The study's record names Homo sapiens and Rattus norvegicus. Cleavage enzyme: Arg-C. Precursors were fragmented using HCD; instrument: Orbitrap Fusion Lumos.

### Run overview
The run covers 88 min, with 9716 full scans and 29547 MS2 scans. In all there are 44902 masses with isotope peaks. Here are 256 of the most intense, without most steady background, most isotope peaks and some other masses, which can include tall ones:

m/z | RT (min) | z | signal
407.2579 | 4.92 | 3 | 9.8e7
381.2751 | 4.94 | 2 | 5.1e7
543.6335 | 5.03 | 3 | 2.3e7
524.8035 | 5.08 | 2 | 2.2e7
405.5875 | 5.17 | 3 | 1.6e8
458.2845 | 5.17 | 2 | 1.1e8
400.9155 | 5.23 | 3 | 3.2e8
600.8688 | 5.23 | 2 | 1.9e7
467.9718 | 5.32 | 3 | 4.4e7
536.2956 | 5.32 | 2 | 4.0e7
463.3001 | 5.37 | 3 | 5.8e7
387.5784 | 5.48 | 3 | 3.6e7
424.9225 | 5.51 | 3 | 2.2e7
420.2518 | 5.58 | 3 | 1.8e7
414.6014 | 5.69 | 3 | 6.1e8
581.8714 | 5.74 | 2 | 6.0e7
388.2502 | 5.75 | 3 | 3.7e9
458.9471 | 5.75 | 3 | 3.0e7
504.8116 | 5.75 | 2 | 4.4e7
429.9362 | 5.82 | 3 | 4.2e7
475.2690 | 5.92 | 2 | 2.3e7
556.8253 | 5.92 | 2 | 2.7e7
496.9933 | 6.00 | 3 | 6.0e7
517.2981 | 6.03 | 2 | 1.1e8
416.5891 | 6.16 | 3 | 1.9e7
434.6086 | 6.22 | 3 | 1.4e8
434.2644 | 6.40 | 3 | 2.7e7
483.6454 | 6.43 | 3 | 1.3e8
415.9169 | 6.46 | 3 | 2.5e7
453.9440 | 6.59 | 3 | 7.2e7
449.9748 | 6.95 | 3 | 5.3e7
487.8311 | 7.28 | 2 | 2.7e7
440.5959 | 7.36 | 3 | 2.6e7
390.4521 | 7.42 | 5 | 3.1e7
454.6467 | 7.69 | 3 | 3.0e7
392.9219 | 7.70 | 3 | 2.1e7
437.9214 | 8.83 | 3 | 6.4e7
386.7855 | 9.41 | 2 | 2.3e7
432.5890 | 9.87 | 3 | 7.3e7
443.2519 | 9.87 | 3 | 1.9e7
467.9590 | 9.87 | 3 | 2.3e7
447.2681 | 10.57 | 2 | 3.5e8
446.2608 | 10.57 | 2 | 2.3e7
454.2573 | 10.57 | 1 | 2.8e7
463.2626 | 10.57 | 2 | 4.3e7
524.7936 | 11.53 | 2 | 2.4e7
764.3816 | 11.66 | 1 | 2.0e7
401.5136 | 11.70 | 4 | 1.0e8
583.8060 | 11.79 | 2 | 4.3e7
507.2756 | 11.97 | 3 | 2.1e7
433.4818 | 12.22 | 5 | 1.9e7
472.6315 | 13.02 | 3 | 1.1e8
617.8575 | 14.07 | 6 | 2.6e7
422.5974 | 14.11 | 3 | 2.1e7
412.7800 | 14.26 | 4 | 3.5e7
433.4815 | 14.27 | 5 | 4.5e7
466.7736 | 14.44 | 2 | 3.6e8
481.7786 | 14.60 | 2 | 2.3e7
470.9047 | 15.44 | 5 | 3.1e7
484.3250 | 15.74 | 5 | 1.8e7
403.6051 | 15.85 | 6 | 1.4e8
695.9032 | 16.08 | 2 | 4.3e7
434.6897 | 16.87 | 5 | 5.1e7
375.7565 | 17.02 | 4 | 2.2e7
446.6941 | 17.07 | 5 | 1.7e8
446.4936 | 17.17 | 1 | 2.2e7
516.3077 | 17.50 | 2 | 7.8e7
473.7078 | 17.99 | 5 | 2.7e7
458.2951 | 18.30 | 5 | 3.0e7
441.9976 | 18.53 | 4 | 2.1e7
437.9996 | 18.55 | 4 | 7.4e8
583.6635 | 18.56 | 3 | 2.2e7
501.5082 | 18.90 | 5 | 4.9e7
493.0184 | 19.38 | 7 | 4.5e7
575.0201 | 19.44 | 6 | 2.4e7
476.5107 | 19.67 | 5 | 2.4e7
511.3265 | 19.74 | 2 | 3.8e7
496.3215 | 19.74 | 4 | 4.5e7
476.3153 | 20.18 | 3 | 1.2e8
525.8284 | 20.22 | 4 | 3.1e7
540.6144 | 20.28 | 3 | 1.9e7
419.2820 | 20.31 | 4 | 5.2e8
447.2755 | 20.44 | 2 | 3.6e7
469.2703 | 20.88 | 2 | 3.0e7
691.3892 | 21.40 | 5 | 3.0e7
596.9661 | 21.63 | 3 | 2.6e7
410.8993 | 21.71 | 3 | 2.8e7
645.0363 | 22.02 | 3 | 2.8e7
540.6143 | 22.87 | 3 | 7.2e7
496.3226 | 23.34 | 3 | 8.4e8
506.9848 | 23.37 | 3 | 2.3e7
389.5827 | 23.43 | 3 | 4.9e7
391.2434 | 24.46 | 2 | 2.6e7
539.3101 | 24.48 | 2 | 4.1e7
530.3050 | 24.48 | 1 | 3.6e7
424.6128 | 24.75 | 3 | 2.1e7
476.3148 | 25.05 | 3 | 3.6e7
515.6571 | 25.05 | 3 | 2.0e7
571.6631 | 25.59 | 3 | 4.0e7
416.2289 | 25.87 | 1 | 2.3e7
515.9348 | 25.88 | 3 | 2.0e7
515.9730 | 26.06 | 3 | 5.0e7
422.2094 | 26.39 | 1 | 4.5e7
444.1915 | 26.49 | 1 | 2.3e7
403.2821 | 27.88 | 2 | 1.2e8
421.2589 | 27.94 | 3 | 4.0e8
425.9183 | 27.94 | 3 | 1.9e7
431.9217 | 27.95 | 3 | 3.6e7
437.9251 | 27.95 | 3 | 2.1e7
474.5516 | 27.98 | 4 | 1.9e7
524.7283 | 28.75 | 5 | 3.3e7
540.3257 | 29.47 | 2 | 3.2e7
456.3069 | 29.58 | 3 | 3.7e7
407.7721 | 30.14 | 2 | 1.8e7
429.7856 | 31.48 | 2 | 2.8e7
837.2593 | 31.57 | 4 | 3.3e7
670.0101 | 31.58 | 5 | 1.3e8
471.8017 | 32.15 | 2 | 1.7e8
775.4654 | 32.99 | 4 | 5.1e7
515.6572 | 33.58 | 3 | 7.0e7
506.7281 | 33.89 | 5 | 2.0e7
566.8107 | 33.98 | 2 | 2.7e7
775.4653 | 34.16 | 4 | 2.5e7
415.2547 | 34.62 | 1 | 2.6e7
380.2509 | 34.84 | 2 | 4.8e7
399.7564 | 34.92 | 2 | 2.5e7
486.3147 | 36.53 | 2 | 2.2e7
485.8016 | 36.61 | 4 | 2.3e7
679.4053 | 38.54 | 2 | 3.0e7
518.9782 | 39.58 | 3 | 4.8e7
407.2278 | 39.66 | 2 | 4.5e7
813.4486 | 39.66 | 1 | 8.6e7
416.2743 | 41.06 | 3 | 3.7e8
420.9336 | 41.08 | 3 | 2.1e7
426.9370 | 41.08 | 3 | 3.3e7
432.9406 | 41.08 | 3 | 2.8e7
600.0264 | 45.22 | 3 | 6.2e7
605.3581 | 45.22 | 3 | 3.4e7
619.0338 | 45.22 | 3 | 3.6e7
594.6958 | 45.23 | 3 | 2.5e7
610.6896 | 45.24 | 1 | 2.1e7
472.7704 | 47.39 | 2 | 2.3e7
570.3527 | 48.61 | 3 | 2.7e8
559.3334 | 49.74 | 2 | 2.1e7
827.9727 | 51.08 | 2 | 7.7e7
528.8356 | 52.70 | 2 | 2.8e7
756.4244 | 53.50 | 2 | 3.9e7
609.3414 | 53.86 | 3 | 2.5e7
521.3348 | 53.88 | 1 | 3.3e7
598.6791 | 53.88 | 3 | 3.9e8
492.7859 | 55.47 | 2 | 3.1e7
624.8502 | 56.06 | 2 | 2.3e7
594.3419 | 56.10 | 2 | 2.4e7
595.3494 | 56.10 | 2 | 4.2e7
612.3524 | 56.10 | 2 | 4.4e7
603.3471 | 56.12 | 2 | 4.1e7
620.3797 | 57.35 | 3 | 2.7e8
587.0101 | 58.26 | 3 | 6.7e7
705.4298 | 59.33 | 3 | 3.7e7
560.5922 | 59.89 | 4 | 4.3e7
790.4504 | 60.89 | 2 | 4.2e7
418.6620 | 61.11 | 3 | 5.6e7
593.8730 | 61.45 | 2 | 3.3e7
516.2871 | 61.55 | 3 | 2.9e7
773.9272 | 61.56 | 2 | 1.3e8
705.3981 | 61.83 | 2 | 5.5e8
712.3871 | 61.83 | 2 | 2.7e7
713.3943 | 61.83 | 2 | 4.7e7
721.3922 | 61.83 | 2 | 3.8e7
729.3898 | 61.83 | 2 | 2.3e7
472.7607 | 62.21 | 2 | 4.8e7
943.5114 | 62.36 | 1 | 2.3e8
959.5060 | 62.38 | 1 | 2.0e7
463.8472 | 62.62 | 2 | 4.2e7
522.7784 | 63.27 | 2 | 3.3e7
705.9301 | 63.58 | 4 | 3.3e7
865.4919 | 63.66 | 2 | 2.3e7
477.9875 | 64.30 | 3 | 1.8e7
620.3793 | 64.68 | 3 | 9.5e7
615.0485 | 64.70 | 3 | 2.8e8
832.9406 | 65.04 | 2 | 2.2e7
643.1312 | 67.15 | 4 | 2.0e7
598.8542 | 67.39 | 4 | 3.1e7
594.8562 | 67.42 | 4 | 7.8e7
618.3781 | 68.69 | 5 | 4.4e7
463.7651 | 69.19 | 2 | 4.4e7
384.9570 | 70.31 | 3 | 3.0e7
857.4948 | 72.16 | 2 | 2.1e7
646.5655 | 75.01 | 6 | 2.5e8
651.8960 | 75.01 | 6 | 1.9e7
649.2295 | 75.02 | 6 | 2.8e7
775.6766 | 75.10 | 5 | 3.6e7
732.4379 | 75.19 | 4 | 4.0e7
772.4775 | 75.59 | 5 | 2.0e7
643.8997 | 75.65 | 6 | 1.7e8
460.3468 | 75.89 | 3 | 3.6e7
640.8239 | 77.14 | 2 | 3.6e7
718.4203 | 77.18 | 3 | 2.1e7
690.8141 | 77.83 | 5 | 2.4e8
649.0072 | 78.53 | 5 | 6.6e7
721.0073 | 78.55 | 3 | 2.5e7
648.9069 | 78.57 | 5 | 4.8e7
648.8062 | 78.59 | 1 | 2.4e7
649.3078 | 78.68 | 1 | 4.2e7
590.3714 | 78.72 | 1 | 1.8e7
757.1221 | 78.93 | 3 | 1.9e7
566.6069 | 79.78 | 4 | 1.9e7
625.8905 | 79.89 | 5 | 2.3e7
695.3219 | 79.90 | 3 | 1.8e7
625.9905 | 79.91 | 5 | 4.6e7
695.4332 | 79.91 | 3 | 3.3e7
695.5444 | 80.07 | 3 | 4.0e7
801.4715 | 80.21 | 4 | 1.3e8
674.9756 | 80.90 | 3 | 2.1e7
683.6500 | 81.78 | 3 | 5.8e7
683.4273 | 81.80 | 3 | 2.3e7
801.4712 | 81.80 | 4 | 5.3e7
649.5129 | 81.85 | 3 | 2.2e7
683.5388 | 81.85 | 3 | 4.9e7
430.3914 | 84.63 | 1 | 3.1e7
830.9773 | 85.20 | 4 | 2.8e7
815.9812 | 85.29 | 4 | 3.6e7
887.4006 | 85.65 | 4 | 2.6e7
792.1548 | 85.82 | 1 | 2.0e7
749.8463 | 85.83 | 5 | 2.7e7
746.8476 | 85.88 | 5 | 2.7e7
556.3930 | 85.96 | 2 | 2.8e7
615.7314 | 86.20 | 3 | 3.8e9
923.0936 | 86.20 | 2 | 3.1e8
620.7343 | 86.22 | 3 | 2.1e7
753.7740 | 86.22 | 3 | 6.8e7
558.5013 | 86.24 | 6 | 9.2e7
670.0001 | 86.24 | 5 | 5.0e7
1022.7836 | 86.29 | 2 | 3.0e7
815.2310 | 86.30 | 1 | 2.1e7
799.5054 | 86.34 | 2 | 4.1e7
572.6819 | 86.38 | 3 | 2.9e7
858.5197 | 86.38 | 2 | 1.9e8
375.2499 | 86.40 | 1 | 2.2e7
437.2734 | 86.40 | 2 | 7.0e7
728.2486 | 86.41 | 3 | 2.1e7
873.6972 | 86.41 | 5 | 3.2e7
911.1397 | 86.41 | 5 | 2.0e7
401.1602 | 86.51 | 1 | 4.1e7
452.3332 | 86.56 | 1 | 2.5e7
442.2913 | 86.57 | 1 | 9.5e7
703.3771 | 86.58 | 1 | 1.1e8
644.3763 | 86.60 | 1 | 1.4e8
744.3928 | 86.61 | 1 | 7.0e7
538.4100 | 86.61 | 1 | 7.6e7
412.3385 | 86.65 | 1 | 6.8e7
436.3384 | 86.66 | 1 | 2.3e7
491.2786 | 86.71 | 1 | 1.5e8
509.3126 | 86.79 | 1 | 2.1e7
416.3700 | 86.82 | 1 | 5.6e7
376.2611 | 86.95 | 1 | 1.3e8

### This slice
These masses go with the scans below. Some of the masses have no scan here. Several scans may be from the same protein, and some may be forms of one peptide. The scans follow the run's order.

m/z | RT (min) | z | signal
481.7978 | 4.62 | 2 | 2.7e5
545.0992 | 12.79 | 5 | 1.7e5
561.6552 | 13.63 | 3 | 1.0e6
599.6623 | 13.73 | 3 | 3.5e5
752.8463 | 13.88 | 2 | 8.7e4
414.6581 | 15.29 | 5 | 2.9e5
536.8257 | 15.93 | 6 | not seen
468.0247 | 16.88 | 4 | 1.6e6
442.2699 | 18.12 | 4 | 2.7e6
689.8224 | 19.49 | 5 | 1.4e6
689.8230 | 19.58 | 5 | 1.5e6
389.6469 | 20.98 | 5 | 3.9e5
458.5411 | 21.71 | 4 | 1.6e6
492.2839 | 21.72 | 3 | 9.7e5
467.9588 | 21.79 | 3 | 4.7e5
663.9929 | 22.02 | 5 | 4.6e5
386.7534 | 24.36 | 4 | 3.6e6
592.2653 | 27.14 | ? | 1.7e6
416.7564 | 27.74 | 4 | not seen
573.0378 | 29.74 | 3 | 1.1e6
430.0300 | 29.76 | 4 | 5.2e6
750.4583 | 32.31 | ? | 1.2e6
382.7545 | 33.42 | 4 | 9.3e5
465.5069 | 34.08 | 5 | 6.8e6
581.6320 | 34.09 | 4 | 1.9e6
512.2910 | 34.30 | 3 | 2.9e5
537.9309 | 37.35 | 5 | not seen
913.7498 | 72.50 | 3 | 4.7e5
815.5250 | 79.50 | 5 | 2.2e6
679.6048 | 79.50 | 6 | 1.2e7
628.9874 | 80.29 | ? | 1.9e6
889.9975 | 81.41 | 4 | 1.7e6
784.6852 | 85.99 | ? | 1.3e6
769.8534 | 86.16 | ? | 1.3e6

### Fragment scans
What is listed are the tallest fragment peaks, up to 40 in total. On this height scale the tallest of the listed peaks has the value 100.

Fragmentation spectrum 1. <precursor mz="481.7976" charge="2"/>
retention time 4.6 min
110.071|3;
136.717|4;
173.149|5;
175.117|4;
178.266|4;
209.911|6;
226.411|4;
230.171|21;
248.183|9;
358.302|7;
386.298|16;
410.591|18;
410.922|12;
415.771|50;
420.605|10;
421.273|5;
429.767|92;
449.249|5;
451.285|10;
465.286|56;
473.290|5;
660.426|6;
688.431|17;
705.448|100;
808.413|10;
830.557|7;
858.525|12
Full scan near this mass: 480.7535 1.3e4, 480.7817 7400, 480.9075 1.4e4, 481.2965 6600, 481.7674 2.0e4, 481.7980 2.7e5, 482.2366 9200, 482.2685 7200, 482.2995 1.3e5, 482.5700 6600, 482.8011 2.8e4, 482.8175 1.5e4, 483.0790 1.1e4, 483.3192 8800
Putative IDs: unknown

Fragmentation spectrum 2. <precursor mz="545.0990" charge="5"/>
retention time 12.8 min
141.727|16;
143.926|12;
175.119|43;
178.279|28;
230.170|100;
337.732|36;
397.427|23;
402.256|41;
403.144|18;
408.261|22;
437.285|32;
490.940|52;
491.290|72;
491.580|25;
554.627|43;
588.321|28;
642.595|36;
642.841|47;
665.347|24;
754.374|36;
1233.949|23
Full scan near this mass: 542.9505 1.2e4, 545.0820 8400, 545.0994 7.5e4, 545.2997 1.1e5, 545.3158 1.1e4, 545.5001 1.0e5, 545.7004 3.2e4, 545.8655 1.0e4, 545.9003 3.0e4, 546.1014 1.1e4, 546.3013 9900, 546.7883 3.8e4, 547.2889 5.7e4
Putative IDs:
* [+229.1629]-ATNK[+229.1629]QMREEDQEEAAK[+229.1629]R | 0.90
Peaks accounted for: 175.12 y1, 337.73 y4++, 588.32 y8++, 402.26 b2, 437.29 b4++, 554.63 b10+++, 230.17 tag ion

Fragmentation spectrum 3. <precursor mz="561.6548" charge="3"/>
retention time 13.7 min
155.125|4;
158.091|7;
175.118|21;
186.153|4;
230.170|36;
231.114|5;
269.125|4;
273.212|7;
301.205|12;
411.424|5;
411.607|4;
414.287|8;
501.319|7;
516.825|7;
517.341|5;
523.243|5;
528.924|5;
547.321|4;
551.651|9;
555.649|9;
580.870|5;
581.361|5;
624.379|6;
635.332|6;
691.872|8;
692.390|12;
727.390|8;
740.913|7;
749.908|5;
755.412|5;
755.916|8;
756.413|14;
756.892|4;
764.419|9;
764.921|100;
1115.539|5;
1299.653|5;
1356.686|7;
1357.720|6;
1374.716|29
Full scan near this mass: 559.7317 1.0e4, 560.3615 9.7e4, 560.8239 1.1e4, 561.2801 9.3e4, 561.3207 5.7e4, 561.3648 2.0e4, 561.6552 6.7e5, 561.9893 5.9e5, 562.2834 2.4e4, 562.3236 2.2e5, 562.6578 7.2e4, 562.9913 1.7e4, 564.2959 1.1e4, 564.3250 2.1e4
Putative IDs:
* [+229.1629]-ALSSSK[+229.1629]QSSSSR | 0.99
Peaks accounted for: 175.12 y1, 523.24 y5, 635.33 y10++, 691.87 y11++, 301.21 b1, 414.29 b2, 501.32 b3, 516.83 b6++, 624.38 b8++, 158.09 y1-NH3, 273.21 a1, 555.65 precursor-H2O+++, 230.17 tag ion

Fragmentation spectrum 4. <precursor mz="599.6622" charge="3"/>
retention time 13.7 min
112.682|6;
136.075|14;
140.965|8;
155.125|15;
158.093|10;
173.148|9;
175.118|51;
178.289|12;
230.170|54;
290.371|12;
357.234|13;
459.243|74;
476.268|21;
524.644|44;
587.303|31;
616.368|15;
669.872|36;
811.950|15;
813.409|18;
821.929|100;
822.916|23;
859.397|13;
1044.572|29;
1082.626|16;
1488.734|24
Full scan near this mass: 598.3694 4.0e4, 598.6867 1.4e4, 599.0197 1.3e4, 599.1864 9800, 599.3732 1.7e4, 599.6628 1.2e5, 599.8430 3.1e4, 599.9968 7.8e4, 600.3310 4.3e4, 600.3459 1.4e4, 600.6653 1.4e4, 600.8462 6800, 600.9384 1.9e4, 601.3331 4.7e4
Putative IDs:
* [+229.1629]-GGDQQSGYGK[+229.1629]VSR | 0.85
* another sequence or form | 0.15
Peaks accounted for: 175.12 y1, 1082.63 y8, 669.87 y10++, 459.24 b3, 587.30 b4, 859.40 b7, 158.09 y1-NH3, 136.08 imm. Y, 230.17 tag ion

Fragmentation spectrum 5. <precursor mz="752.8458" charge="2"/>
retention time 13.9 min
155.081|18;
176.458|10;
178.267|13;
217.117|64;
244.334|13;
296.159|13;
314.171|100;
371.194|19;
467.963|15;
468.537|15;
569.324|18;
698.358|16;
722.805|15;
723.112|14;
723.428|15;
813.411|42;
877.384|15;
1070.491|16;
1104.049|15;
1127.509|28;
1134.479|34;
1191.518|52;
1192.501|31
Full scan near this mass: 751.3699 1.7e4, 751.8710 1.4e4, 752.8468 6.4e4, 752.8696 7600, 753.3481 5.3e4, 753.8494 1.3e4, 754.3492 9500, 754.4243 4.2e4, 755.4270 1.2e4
Putative IDs:
* [+229.1629]-M[+15.9949]QQEDQEGPPT | 0.90
Peaks accounted for: 217.12 y2, 314.17 y3, 371.19 y4, 877.38 b5, 1134.48 b7, 1191.52 b8, 296.16 y3-H2O, 569.32 b3-CH4SO, 1070.49 b7-CH4SO, 1127.51 b8-CH4SO, 155.08 int(GP)

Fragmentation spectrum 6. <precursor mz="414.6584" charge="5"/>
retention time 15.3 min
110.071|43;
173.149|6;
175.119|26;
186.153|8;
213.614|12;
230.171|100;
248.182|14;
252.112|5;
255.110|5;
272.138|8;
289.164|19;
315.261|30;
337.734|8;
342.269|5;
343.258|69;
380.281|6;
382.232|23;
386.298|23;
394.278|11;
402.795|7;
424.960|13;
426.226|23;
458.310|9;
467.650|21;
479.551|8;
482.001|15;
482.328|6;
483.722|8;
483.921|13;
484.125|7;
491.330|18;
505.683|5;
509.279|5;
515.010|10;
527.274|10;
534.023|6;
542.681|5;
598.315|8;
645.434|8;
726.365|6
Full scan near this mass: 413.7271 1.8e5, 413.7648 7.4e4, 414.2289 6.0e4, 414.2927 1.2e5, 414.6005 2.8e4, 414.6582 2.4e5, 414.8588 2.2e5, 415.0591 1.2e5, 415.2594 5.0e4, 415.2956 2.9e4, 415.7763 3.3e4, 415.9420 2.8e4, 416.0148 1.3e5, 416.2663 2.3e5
Putative IDs:
* [+229.1629]-SK[+229.1629]LQK[+229.1629]AGAATHNR | 0.99
Peaks accounted for: 175.12 y1, 289.16 y2, 426.23 y3, 213.61 y3++, 527.27 y4, 598.32 y5, 726.37 y7, 337.73 b2++, 394.28 b3++, 458.31 b4++, 424.96 b5+++, 467.65 b7+++, 491.33 b8+++, 515.01 b9+++, 272.14 y2-NH3, 110.07 imm. H, 230.17 tag ion

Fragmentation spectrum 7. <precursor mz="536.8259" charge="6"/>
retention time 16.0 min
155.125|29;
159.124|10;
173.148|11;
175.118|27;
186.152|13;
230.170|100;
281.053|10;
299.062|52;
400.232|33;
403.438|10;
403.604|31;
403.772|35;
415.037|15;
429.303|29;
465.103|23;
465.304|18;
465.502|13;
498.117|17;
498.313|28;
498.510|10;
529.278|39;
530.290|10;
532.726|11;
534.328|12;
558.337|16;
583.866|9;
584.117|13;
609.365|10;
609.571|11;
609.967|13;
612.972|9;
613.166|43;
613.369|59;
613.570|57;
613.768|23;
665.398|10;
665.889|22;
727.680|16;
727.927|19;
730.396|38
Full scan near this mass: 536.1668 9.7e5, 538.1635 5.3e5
Putative IDs:
* K[+229.1629]AEGDAK[+229.1629]GDK[+229.1629]AK[+229.1629]VK[+229.1629]DEPQR | 0.80
* [+229.1629]-KAEGDAK[+229.1629]GDK[+229.1629]AK[+229.1629]VK[+229.1629]DEPQR | 0.05
Peaks accounted for (first sequence): 175.12 y1, 400.23 y3, 529.28 y4, 429.30 b2, 558.34 b3, 730.40 b5, 230.17 tag ion

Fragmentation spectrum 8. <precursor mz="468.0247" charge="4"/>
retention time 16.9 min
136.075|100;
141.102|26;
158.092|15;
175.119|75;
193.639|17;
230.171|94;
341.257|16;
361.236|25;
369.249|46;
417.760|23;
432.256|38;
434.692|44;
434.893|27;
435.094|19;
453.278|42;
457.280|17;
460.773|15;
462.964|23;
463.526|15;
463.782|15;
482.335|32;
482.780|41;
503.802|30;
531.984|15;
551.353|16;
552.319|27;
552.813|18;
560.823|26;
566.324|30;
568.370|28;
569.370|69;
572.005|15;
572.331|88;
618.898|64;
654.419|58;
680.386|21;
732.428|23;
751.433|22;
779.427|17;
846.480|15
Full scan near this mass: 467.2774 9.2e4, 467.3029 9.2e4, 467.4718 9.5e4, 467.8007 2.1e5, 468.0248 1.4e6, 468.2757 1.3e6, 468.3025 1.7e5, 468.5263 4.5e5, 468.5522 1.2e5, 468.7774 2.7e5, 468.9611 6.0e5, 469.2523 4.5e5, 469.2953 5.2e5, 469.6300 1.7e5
Putative IDs:
* [+229.1629]-RLSYNTASNK[+229.1629]TR | 0.99
Peaks accounted for: 175.12 y1, 417.76 y5++, 453.28 y6++, 503.80 y7++, 560.82 y8++, 193.64 b1++, 432.26 b5++, 482.78 b6++, 531.98 b10+++, 158.09 y1-NH3, 552.32 y8-NH3++, 482.34 b2-NH3, 569.37 b3-NH3, 732.43 b4-NH3, 846.48 b5-NH3, 552.81 b8-H2O++, 463.53 precursor-H2O++++, 136.08 imm. Y, 230.17 tag ion

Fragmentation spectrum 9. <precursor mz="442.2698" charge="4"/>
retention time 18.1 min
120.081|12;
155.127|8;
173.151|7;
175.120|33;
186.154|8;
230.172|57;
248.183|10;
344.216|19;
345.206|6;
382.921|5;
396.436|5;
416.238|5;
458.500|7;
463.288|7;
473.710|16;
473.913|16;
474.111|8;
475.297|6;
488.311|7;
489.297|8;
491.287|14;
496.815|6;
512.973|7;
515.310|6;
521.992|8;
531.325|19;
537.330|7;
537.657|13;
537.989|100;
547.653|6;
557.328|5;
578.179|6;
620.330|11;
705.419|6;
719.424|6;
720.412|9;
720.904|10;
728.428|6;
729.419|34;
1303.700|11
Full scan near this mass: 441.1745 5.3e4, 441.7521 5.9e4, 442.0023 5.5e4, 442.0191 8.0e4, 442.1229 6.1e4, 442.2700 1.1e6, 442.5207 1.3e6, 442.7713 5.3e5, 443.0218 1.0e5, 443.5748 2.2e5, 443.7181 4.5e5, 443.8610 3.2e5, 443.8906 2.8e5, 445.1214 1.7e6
Putative IDs:
* [+229.1629]-NFEK[+229.1629]QK[+229.1629]ER | 0.99
Peaks accounted for: 175.12 y1, 382.92 y5+++, 344.22 b1, 491.29 b2, 620.33 b3, 489.30 b4++, 488.31 b6+++, 531.33 b7+++, 463.29 a2, 120.08 imm. F, 230.17 tag ion

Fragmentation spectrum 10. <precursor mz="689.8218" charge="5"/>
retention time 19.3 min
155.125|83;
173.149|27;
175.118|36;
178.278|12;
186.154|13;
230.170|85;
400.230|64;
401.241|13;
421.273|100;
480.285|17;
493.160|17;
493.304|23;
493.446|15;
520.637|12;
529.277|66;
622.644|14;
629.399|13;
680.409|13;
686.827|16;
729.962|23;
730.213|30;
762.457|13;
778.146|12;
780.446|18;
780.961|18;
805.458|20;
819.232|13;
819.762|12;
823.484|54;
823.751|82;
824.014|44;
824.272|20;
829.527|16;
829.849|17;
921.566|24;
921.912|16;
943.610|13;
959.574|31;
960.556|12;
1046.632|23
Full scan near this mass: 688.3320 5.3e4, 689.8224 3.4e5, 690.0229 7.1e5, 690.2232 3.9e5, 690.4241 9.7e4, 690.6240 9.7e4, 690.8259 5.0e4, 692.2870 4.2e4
Putative IDs:
* [+229.1629]-K[+229.1629]AEGDAK[+229.1629]GDK[+229.1629]AK[+229.1629]VK[+229.1629]DEPQR | 0.90
Peaks accounted for: 175.12 y1, 400.23 y3, 529.28 y4, 943.61 y10++, 629.40 y10+++, 829.53 y14+++, 959.57 b5, 480.29 b5++, 780.45 b9++, 520.64 b9+++, 230.17 tag ion

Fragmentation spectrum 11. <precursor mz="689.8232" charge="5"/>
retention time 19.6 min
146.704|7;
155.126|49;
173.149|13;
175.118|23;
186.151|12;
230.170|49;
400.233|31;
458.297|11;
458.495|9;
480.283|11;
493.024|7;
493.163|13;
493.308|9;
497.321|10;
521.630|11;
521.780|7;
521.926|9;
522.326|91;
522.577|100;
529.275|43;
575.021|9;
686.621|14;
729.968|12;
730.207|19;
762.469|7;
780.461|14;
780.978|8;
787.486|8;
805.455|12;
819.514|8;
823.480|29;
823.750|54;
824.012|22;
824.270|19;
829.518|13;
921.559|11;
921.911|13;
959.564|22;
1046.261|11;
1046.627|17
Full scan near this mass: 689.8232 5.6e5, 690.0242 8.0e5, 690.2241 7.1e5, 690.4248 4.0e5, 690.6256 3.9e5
Same precursor as scan 10 and at about the same time. Recurring here: scan 10's b5, b5++, b9++, y1, y3, y4 and y14+++.
Putative IDs:
* [+229.1629]-K[+229.1629]AEGDAK[+229.1629]GDK[+229.1629]AK[+229.1629]VK[+229.1629]DEPQR | 0.90
Peaks accounted for: 175.12 y1, 400.23 y3, 529.28 y4, 829.52 y14+++, 959.56 b5, 480.28 b5++, 780.46 b9++, 230.17 tag ion

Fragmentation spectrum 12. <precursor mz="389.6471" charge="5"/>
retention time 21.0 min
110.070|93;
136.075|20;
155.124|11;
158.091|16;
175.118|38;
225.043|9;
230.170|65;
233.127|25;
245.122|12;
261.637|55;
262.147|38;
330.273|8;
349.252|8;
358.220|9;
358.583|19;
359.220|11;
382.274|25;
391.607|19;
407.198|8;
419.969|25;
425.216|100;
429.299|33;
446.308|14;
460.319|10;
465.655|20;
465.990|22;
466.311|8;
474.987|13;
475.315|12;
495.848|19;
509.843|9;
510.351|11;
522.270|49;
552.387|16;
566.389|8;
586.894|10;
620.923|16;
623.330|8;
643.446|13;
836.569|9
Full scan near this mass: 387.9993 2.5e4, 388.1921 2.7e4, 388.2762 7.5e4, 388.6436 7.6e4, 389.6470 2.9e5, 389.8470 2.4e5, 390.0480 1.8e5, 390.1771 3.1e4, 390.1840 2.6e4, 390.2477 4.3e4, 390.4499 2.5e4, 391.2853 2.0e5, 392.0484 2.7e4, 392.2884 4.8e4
Putative IDs:
* [+229.1629]-EK[+229.1629]K[+229.1629]VIHPYSR | 0.99
Peaks accounted for: 175.12 y1, 262.15 y2, 425.22 y3, 522.27 y4, 261.64 y4++, 359.22 b1, 358.58 b3+++, 586.89 b4++, 391.61 b4+++, 643.45 b5++, 429.30 b5+++, 474.99 b6+++, 158.09 y1-NH3, 245.12 y2-NH3, 407.20 y3-H2O, 110.07 imm. H, 136.08 imm. Y, 230.17 tag ion

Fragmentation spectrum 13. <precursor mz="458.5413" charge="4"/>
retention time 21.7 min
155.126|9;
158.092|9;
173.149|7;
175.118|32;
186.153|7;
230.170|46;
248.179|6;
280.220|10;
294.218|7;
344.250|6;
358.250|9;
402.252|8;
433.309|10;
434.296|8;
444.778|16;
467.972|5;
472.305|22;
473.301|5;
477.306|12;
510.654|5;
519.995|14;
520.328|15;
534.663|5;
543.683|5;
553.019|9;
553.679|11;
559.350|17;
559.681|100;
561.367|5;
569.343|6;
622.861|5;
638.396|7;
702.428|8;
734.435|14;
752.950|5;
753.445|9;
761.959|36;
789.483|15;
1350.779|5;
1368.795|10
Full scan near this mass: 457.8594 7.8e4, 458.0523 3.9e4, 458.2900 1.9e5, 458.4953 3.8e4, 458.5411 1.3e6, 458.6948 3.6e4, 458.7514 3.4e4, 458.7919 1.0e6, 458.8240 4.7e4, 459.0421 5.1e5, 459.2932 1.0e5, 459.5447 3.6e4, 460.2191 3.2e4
Putative IDs:
* [+229.1629]-K[+229.1629]QLDK[+229.1629]EQVR | 0.99
Peaks accounted for: 175.12 y1, 402.25 y3, 444.78 y5++, 622.86 y8++, 294.22 b1++, 358.25 b2++, 472.31 b4++, 434.30 b5+++, 477.31 b6+++, 520.00 b7+++, 553.02 b8+++, 158.09 y1-NH3, 230.17 tag ion, 520.33 b7+++ isotope

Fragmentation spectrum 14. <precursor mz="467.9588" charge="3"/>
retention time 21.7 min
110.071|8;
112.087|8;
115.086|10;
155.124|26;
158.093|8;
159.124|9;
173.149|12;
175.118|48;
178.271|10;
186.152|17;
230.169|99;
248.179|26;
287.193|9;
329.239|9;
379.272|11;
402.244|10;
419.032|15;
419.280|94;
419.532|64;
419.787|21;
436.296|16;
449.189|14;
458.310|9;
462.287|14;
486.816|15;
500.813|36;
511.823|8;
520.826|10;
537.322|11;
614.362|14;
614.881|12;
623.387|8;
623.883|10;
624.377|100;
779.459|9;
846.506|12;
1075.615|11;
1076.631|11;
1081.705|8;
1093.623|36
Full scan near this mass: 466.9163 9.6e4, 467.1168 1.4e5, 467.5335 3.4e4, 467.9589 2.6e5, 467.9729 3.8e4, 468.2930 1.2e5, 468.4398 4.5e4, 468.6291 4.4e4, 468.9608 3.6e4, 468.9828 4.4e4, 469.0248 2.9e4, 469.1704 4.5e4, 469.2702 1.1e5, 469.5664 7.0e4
Putative IDs:
* [+229.1629]-VAK[+229.1629]NELNR | 0.95
Peaks accounted for: 175.12 y1, 402.24 y3, 537.32 y7++, 329.24 b1, 379.27 b3++, 436.30 b4++, 500.81 b5++, 158.09 y1-NH3, 462.29 precursor-NH3+++, 112.09 imm. R-NH3, 230.17 tag ion

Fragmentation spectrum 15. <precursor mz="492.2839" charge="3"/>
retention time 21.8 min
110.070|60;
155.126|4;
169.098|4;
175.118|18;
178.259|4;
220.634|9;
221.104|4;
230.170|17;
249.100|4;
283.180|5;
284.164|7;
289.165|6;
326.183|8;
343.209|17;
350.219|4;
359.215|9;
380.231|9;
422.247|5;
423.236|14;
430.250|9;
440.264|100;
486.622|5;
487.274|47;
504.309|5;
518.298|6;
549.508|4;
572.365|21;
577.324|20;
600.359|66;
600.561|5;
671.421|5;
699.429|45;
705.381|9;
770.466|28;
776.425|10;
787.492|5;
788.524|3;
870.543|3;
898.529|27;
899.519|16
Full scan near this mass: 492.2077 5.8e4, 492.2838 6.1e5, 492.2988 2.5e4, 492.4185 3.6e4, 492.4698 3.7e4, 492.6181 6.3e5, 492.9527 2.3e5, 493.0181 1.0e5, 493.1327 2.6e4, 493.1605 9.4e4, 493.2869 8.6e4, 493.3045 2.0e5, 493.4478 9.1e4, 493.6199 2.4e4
Putative IDs:
* [+229.1629]-EAGLVAQHPPAR | 0.99
Peaks accounted for: 175.12 y1, 343.21 y3, 440.26 y4, 220.63 y4++, 577.32 y5, 289.17 y5++, 705.38 y6, 776.43 y7, 359.22 b1, 430.25 b2, 487.27 b3, 600.36 b4, 699.43 b5, 770.47 b6, 898.53 b7, 518.30 b8++, 326.18 y3-NH3, 423.24 y4-NH3, 572.37 a4, 169.10 int(PA), 110.07 imm. H, 230.17 tag ion

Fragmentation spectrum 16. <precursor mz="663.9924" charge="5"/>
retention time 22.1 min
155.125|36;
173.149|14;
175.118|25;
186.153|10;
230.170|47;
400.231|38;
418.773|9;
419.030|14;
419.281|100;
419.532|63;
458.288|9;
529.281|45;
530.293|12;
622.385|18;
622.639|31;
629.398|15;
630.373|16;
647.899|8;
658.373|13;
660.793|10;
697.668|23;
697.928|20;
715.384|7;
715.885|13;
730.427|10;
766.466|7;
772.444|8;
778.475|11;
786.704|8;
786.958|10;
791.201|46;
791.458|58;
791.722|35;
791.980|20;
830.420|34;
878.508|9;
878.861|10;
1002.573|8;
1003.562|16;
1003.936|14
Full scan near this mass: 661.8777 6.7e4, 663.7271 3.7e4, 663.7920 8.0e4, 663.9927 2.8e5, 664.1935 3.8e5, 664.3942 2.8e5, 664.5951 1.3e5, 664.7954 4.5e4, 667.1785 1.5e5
Putative IDs:
* [+229.1629]-K[+100.0160]AEGDAK[+229.1629]GDK[+229.1629]AK[+229.1629]VK[+229.1629]DEPQR | 0.40
* another sequence or form | 0.60
Peaks accounted for: 175.12 y1, 400.23 y3, 529.28 y4, 629.40 y10+++, 458.29 b1, 658.37 b3, 715.38 b4, 830.42 b5, 715.89 b9++, 630.37 a3, 230.17 tag ion

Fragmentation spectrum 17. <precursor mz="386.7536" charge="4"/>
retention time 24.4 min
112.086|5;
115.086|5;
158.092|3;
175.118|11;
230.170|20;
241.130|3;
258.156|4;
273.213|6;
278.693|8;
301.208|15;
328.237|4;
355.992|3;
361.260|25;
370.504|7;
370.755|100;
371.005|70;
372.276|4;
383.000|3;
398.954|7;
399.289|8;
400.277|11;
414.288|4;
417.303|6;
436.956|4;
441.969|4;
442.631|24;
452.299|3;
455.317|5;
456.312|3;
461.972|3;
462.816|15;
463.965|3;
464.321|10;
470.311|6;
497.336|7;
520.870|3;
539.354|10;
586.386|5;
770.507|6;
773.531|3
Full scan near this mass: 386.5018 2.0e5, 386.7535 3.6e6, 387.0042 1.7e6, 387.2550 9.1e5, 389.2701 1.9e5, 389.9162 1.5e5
Putative IDs:
* [+229.1629]-AVRPK[+229.1629]VLM[+15.9949]R | 0.98
Peaks accounted for: 175.12 y1, 301.21 b1, 400.28 b2, 278.69 b3++, 158.09 y1-NH3, 258.16 y2-CH4SO, 470.31 y4-CH4SO, 539.35 b3-NH3, 497.34 b5-NH3++, 273.21 a1, 372.28 a2, 370.76 precursor-CH4SO++++, 112.09 imm. R-NH3, 230.17 tag ion, 371.01 precursor-CH4SO++++ isotope

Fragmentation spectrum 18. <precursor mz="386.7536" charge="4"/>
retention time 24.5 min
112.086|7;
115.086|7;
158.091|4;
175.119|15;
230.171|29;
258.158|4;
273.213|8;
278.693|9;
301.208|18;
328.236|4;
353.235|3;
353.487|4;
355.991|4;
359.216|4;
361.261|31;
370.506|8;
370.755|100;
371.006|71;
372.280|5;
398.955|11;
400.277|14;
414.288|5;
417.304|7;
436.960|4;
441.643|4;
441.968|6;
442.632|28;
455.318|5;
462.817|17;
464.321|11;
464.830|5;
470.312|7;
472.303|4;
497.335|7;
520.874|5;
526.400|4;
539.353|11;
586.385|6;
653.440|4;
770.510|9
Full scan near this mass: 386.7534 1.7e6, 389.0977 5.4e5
The same precursor as scan 17 and at about the same time. Recurring here: scan 17's b1, b2, b3++ and y1.
Putative IDs:
* [+229.1629]-AVRPK[+229.1629]VLM[+15.9949]R | 0.98
Peaks accounted for: 175.12 y1, 301.21 b1, 400.28 b2, 278.69 b3++, 158.09 y1-NH3, 258.16 y2-CH4SO, 470.31 y4-CH4SO, 539.35 b3-NH3, 497.34 b5-NH3++, 273.21 a1, 372.28 a2, 370.76 precursor-CH4SO++++, 112.09 imm. R-NH3, 230.17 tag ion, 371.01 precursor-CH4SO++++ isotope

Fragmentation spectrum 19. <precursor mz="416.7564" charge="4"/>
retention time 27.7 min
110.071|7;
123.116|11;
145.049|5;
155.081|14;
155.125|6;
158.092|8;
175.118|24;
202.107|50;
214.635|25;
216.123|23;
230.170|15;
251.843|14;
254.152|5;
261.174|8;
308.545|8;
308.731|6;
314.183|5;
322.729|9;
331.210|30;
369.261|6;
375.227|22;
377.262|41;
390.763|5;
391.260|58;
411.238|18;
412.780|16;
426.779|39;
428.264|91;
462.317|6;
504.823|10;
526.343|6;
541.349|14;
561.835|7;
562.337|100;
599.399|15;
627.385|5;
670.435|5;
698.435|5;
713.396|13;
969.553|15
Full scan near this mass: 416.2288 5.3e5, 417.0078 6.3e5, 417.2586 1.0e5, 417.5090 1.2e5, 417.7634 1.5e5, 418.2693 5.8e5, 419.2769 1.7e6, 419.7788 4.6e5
Putative IDs:
* [+229.1629]-K[+229.1629]GHAVGDIPGVR | 0.99
Peaks accounted for: 175.12 y1, 331.21 y3, 428.26 y4, 214.64 y4++, 541.35 y5, 713.40 y7, 322.73 b2++, 391.26 b3++, 261.17 b3+++, 426.78 b4++, 504.82 b6++, 562.34 b7++, 375.23 b7+++, 158.09 y1-NH3, 314.18 y3-NH3, 411.24 y4-NH3, 155.08 int(PG), 254.15 int(PGV), 110.07 imm. H, 230.17 tag ion

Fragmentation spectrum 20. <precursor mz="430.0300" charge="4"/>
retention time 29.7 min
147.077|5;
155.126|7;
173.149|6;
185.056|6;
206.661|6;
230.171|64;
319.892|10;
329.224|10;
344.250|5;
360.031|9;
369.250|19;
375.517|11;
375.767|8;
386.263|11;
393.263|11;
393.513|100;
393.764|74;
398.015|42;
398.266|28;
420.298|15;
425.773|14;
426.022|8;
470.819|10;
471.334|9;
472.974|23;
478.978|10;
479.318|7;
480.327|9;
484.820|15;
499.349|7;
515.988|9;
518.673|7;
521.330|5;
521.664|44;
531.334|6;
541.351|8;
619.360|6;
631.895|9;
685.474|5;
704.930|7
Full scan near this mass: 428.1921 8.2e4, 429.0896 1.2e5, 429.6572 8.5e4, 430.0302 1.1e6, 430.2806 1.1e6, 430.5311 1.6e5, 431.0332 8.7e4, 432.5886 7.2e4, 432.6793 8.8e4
Putative IDs:
* [+229.1629]-RLK[+229.1629]ELK[+229.1629]DQ | 0.90
Peaks accounted for: 147.08 y1, 619.36 y3, 499.35 b2, 329.22 b4+++, 420.30 b3-NH3++, 484.82 b4-NH3++, 541.35 b5-NH3++, 425.77 precursor-NH3++++, 230.17 tag ion, 426.02 precursor-NH3++++ isotope

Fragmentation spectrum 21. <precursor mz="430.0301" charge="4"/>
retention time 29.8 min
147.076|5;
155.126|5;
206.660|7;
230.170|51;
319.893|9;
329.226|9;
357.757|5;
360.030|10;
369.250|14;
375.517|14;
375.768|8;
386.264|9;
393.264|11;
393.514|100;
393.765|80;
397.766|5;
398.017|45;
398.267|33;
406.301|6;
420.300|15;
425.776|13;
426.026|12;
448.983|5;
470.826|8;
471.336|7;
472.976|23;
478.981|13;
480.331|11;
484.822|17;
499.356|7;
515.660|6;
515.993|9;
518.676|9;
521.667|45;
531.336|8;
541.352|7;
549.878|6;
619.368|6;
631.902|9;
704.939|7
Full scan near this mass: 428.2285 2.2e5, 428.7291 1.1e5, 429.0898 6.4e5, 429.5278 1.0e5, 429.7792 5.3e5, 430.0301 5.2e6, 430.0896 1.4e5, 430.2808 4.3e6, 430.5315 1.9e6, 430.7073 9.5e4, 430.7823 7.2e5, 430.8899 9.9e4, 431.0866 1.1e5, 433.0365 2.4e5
The same precursor as scan 20 and at about the same time. The peaks in common include that scan's b2, b4+++, y1 and y3.
Putative IDs:
* [+229.1629]-RLK[+229.1629]ELK[+229.1629]DQ | 0.90
Peaks accounted for: 147.08 y1, 619.37 y3, 386.26 b1, 499.36 b2, 329.23 b4+++, 549.88 b5++, 420.30 b3-NH3++, 484.82 b4-NH3++, 541.35 b5-NH3++, 425.78 precursor-NH3++++, 230.17 tag ion, 426.03 precursor-NH3++++ isotope

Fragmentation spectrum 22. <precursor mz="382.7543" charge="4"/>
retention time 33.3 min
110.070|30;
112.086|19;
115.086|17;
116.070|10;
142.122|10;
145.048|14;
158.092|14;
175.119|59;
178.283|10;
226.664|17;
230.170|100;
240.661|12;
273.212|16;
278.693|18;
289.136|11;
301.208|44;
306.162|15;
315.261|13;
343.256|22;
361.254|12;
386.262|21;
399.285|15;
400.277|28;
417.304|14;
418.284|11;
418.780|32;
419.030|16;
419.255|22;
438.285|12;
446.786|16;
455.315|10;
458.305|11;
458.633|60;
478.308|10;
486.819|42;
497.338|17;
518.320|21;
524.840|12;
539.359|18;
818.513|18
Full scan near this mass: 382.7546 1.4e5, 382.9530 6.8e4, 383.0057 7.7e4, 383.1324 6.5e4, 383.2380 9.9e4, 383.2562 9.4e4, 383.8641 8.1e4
Against scan 17, this peptide measures about 16.00 Da lighter. Shared peaks include scan 17's b1, b2, b3++ and y1.
Putative IDs:
* [+229.1629]-AVRPK[+229.1629]VLMR | 0.99
Peaks accounted for: 175.12 y1, 306.16 y2, 518.32 y4, 438.29 y5++, 486.82 y6++, 301.21 b1, 400.28 b2, 278.69 b3++, 158.09 y1-NH3, 289.14 y2-NH3, 478.31 y6-NH3++, 539.36 b3-NH3, 497.34 b5-NH3++, 273.21 a1, 112.09 imm. R-NH3, 230.17 tag ion

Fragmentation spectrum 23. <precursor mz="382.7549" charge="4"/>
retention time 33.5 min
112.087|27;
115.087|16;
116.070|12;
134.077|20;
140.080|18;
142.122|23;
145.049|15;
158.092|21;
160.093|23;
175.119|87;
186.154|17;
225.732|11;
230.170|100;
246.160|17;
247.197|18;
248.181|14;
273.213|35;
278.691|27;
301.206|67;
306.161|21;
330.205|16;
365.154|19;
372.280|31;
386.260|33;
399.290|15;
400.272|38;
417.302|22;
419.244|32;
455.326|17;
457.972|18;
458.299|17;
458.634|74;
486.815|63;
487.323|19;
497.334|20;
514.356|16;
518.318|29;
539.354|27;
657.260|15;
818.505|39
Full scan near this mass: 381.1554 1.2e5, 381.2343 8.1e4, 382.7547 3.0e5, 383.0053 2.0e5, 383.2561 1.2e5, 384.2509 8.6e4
Same precursor as scan 22 and at about the same time. Recurring here: scan 22's b1, b2, b3++, y1, y2, y4 and y6++.
Putative IDs:
* [+229.1629]-AVRPK[+229.1629]VLMR | 0.99
Peaks accounted for: 175.12 y1, 306.16 y2, 419.24 y3, 518.32 y4, 486.82 y6++, 301.21 b1, 400.27 b2, 278.69 b3++, 158.09 y1-NH3, 539.35 b3-NH3, 497.33 b5-NH3++, 273.21 a1, 372.28 a2, 112.09 imm. R-NH3, 230.17 tag ion

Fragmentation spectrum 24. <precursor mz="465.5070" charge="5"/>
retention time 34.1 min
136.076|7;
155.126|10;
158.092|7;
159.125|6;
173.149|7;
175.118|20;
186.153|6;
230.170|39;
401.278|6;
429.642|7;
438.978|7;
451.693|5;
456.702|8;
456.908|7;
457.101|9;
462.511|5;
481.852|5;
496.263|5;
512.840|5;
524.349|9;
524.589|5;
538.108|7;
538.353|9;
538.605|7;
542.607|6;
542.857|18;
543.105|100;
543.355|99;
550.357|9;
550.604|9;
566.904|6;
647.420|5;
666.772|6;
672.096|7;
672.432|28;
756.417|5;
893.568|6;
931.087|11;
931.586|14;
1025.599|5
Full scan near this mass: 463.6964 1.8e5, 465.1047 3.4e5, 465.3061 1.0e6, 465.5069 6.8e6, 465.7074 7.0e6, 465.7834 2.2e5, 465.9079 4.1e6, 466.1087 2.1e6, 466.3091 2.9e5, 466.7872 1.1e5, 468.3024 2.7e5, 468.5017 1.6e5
Putative IDs:
* [+229.1629]-TK[+229.1629]K[+229.1629]VGIVGK[+229.1629]YGTR | 0.90
Peaks accounted for: 175.12 y1, 401.28 b5+++, 438.98 b6+++, 158.09 y1-NH3, 136.08 imm. Y, 230.17 tag ion

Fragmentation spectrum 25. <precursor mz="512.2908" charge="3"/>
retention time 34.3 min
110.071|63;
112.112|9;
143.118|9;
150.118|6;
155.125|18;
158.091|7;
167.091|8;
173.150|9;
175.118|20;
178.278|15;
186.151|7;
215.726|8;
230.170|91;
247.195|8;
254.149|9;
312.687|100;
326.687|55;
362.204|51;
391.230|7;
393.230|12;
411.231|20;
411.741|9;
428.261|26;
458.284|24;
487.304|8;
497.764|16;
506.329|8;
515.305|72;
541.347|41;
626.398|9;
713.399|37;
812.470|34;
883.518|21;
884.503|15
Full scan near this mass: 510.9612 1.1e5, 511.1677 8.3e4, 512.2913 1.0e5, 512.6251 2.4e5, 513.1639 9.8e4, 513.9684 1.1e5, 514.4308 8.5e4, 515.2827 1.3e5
Against scan 19, the neutral mass is about 129.15 Da lighter. Shared peaks include scan 19's y1, y4, y5 and y7. Shifted by that mass, divided by the ion's charge: scan 19's b3++ to 326.69, b4++ to 362.20, b7++ to 497.76.
Putative IDs:
* [+229.1629]-K[+100.0160]GHAVGDIPGVR | 0.90
Peaks accounted for: 175.12 y1, 428.26 y4, 541.35 y5, 713.40 y7, 812.47 y8, 883.52 y9, 458.28 b1, 515.31 b2, 326.69 b3++, 362.20 b4++, 411.74 b5++, 497.76 b7++, 158.09 y1-NH3, 411.23 y4-NH3, 487.30 a2, 254.15 int(PGV), 110.07 imm. H, 230.17 tag ion

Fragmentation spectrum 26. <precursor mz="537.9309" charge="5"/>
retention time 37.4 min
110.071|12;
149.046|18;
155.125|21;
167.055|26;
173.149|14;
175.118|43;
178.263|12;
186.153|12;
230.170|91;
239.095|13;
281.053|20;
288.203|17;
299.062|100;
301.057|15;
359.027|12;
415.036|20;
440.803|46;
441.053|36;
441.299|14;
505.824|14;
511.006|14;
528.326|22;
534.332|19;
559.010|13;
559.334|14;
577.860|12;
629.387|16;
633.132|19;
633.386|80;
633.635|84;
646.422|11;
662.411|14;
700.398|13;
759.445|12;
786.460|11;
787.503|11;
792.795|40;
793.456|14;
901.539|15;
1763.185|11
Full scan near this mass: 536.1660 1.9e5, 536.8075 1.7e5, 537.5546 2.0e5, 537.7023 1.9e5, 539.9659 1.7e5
Putative IDs:
* [+229.1629]-K[+229.1629]GGLGGK[+229.1629]MNSGPPGLGGK[+229.1629]R via the M+1 peak | 0.80
* another sequence or form | 0.20
Peaks accounted for: 175.12 y1, 646.42 y4, 505.82 y8++, 534.33 y9++, 577.86 y10++, 700.40 y12++, 559.01 b11+++, 629.39 y4-NH3, 230.17 tag ion

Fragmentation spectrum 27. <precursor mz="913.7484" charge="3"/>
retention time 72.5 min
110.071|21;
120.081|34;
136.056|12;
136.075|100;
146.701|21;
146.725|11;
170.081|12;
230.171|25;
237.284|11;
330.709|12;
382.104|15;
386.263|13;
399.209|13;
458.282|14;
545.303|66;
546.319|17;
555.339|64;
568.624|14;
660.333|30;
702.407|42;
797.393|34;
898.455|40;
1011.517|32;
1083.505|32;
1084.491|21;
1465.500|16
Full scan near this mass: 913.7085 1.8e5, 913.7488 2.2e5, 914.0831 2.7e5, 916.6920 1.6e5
Putative IDs:
* [+229.1629]-PK[+100.0160]FYCDYCDTYLTHDSPSVR | 0.40
* another sequence or form | 0.60
Peaks accounted for: 545.30 y5, 660.33 y6, 797.39 y7, 898.46 y8, 1011.52 y9, 555.34 b2, 702.41 b3, 1083.51 b6, 110.07 imm. H, 120.08 imm. F, 136.08 imm. Y, 230.17 tag ion

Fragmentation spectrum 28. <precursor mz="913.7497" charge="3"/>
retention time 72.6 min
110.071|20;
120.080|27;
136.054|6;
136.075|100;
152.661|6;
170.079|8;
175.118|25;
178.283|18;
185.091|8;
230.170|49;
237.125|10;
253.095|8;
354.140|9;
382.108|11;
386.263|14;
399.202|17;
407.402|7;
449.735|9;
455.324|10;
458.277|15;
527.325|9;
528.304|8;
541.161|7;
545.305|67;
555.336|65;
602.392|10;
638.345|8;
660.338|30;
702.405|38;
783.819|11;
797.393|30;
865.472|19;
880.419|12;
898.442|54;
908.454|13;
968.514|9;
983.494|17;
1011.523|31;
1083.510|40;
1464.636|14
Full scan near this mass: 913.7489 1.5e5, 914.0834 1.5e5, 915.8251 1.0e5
Putative IDs:
* [+229.1629]-PK[+100.0160]FYCDYCDTYLTHDSPSVR | 0.40
* another sequence or form | 0.60
Peaks accounted for: 175.12 y1, 458.28 y4, 545.31 y5, 660.34 y6, 797.39 y7, 399.20 y7++, 898.44 y8, 1011.52 y9, 555.34 b2, 702.41 b3, 865.47 b4, 1083.51 b6, 880.42 y8-H2O, 185.09 int(SP), 253.10 int(HD), 354.14 int(THD), 382.11 int(YCD), 110.07 imm. H, 120.08 imm. F, 136.08 imm. Y, 230.17 tag ion

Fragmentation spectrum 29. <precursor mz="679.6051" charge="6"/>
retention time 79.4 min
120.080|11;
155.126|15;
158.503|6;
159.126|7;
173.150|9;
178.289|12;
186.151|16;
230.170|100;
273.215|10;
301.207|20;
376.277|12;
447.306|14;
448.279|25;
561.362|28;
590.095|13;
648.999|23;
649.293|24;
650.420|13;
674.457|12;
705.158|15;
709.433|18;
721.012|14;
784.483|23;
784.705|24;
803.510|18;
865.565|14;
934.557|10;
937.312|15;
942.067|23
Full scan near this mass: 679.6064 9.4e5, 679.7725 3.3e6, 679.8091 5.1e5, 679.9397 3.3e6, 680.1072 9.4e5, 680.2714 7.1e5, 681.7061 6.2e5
Putative IDs:
* [+229.1629]-AFLIEEQK[+229.1629]IVVK[+229.1629]VLK[+229.1629]AQAQSQK[+229.1629]AK[+229.1629] | 0.90
Peaks accounted for: 376.28 y1, 447.31 y2, 301.21 b1, 448.28 b2, 561.36 b3, 674.46 b4, 709.43 b8++, 273.22 a1, 120.08 imm. F, 230.17 tag ion

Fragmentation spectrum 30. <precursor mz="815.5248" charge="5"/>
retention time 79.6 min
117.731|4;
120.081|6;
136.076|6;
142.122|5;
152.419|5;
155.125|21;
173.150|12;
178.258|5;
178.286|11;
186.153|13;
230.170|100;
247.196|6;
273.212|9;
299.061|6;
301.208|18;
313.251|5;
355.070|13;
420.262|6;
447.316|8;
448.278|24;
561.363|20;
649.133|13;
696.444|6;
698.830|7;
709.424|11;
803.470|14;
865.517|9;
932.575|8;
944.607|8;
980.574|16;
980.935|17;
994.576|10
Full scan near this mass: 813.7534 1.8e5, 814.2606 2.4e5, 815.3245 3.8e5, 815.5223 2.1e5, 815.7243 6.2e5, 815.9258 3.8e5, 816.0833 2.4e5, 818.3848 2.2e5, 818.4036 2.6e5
Putative IDs:
* [+229.1629]-AFLIEEQK[+229.1629]IVVK[+229.1629]VLK[+229.1629]AQAQSQK[+229.1629]AK[+229.1629] via the M+1 peak | 0.90
Peaks accounted for: 447.32 y2, 944.61 y11++, 301.21 b1, 448.28 b2, 561.36 b3, 709.42 b8++, 273.21 a1, 120.08 imm. F, 230.17 tag ion

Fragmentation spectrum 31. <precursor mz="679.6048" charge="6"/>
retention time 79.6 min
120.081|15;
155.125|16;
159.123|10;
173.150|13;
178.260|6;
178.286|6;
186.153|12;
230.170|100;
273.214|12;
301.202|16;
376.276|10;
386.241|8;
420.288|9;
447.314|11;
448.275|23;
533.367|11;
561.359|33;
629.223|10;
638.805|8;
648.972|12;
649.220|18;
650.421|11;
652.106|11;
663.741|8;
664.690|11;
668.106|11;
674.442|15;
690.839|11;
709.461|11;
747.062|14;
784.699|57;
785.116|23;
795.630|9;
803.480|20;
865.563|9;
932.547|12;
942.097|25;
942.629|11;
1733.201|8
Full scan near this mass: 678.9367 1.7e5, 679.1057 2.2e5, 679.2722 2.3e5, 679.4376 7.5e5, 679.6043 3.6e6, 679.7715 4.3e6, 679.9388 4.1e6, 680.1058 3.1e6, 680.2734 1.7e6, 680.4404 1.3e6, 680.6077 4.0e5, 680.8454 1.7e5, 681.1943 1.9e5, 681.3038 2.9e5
The same precursor as scan 29 and at about the same time. Recurring here: scan 29's b1, b2, b3, b4, y1 and y2.
Putative IDs:
* [+229.1629]-AFLIEEQK[+229.1629]IVVK[+229.1629]VLK[+229.1629]AQAQSQK[+229.1629]AK[+229.1629] | 0.90
Peaks accounted for: 376.28 y1, 447.31 y2, 301.20 b1, 448.28 b2, 561.36 b3, 674.44 b4, 803.48 b5, 273.21 a1, 420.29 a2, 533.37 a3, 120.08 imm. F, 230.17 tag ion

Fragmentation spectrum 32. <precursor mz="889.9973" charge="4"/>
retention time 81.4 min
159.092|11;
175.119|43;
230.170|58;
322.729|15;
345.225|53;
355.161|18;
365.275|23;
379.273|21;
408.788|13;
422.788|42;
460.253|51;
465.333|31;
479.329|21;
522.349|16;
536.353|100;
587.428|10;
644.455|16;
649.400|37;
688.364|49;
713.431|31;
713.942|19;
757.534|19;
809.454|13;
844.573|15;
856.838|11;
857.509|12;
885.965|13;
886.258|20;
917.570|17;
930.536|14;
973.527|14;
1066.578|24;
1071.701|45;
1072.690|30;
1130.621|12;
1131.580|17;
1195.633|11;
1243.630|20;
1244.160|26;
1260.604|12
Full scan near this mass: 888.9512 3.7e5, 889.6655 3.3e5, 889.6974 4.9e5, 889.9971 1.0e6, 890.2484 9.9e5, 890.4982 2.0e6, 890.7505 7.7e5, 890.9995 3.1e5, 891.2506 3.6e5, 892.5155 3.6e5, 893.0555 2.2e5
Putative IDs:
* [+229.1629]-K[+229.1629]GISLNPEQWSQLK[+229.1629]EQISDIDDAVR | 0.99
Peaks accounted for: 175.12 y1, 345.23 y3, 460.25 y4, 688.36 y6, 1131.58 y10, 1260.60 y11, 973.53 y15++, 1066.58 y16++, 1243.63 y19++, 587.43 b1, 644.46 b2, 322.73 b2++, 757.53 b3, 379.27 b3++, 844.57 b4, 422.79 b4++, 479.33 b5++, 1071.70 b6, 536.35 b6++, 649.40 b8++, 713.43 b9++, 355.16 int(PEQ), 159.09 imm. W, 230.17 tag ion

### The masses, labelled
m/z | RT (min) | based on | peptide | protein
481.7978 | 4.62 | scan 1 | unknown | -
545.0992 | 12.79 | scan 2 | [+229.1629]-ATNK[+229.1629]QMREEDQEEAAK[+229.1629]R | RRS1
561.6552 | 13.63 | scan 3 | [+229.1629]-ALSSSK[+229.1629]QSSSSR | SUB1
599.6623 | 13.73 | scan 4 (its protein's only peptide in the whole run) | [+229.1629]-GGDQQSGYGK[+229.1629]VSR | HNRNPD (or a close relative) (rests on one peptide)
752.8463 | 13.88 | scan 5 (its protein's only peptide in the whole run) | [+229.1629]-M[+15.9949]QQEDQEGPPT | DNAJC17 (rests on one peptide)
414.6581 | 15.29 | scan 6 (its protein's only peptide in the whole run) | [+229.1629]-SK[+229.1629]LQK[+229.1629]AGAATHNR | PHC2 (rests on one peptide)
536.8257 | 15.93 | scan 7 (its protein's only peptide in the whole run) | K[+229.1629]AEGDAK[+229.1629]GDK[+229.1629]AK[+229.1629]VK[+229.1629]DEPQR (site uncertain) | HMGN2 (rests on one peptide)
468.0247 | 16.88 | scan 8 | [+229.1629]-RLSYNTASNK[+229.1629]TR | RPL34
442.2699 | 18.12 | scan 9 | [+229.1629]-NFEK[+229.1629]QK[+229.1629]ER | RSL1D1
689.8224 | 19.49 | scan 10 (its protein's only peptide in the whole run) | [+229.1629]-K[+229.1629]AEGDAK[+229.1629]GDK[+229.1629]AK[+229.1629]VK[+229.1629]DEPQR | HMGN2 (rests on one peptide)
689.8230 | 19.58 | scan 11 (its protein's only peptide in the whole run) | [+229.1629]-K[+229.1629]AEGDAK[+229.1629]GDK[+229.1629]AK[+229.1629]VK[+229.1629]DEPQR | HMGN2 (rests on one peptide)
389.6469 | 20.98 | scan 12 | [+229.1629]-EK[+229.1629]K[+229.1629]VIHPYSR | TMA16
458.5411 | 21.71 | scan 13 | [+229.1629]-K[+229.1629]QLDK[+229.1629]EQVR | RSL1D1
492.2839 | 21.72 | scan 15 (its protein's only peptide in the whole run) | [+229.1629]-EAGLVAQHPPAR | CHLSN (rests on one peptide)
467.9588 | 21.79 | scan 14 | [+229.1629]-VAK[+229.1629]NELNR | RRS1
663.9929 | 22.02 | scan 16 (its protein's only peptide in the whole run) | [+229.1629]-K[+100.0160]AEGDAK[+229.1629]GDK[+229.1629]AK[+229.1629]VK[+229.1629]DEPQR (only a guess) | HMGN2, if the peptide is right (rests on one peptide)
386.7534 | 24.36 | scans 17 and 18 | [+229.1629]-AVRPK[+229.1629]VLM[+15.9949]R | RPL34
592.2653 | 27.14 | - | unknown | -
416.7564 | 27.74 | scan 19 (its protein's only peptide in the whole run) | [+229.1629]-K[+229.1629]GHAVGDIPGVR | RPS23 (rests on one peptide)
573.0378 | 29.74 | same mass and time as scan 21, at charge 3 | [+229.1629]-RLK[+229.1629]ELK[+229.1629]DQ | RPL37A (or a close relative)
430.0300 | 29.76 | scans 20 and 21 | [+229.1629]-RLK[+229.1629]ELK[+229.1629]DQ | RPL37A (or a close relative)
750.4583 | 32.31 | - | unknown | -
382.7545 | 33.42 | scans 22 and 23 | [+229.1629]-AVRPK[+229.1629]VLMR | RPL34
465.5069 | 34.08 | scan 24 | [+229.1629]-TK[+229.1629]K[+229.1629]VGIVGK[+229.1629]YGTR | RPL37A
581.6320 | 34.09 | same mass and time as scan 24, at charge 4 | [+229.1629]-TK[+229.1629]K[+229.1629]VGIVGK[+229.1629]YGTR | RPL37A
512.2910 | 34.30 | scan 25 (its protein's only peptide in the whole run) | [+229.1629]-K[+100.0160]GHAVGDIPGVR | RPS23 (rests on one peptide)
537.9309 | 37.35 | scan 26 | [+229.1629]-K[+229.1629]GGLGGK[+229.1629]MNSGPPGLGGK[+229.1629]R via the M+1 peak (uncertain) | RRS1, if the peptide is right
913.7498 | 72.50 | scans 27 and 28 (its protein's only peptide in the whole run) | [+229.1629]-PK[+100.0160]FYCDYCDTYLTHDSPSVR (only a guess) | SNRPC, if the peptide is right (rests on one peptide)
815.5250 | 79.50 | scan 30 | [+229.1629]-AFLIEEQK[+229.1629]IVVK[+229.1629]VLK[+229.1629]AQAQSQK[+229.1629]AK[+229.1629] via the M+1 peak | RPL34
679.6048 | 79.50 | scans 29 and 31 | [+229.1629]-AFLIEEQK[+229.1629]IVVK[+229.1629]VLK[+229.1629]AQAQSQK[+229.1629]AK[+229.1629] | RPL34
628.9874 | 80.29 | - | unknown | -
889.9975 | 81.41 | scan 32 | [+229.1629]-K[+229.1629]GISLNPEQWSQLK[+229.1629]EQISDIDDAVR | SUB1
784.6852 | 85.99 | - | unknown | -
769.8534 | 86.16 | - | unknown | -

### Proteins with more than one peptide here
- Scans 2 and 14: 2 peptides of Ribosome biogenesis regulatory protein homolog (RRS1, Q15050, Homo sapiens). These scans cover residues 182-189 and 287-303 of its 365 residues. Scan 26 may belong here too.
- Scans 3 and 32: 2 peptides of Activated RNA polymerase II transcriptional coactivator p15 (SUB1, P53999, Homo sapiens). These scans cover residues 48-59 and 101-125 of its 127 residues.
- Scans 8, 17, 18, 22, 23, 29, 30 and 31: 3 peptides of Large ribosomal subunit protein eL34 (RPL34, P49207, Homo sapiens). These scans cover residues 10-21, 58-66 and 94-117 of its 117 residues.
- Scans 9 and 13: 2 peptides of Ribosomal L1 domain-containing protein 1 (RSL1D1, O76021, Homo sapiens). These scans cover residues 29-37 and 295-302 of its 490 residues.
- Scans 20, 21 and 24: 2 peptides of Large ribosomal subunit protein eL43 (RPL37A, P61513, Homo sapiens). These scans cover residues 5-17 and 85-92 of its 92 residues. 1 of the peptides could also come from a close relative.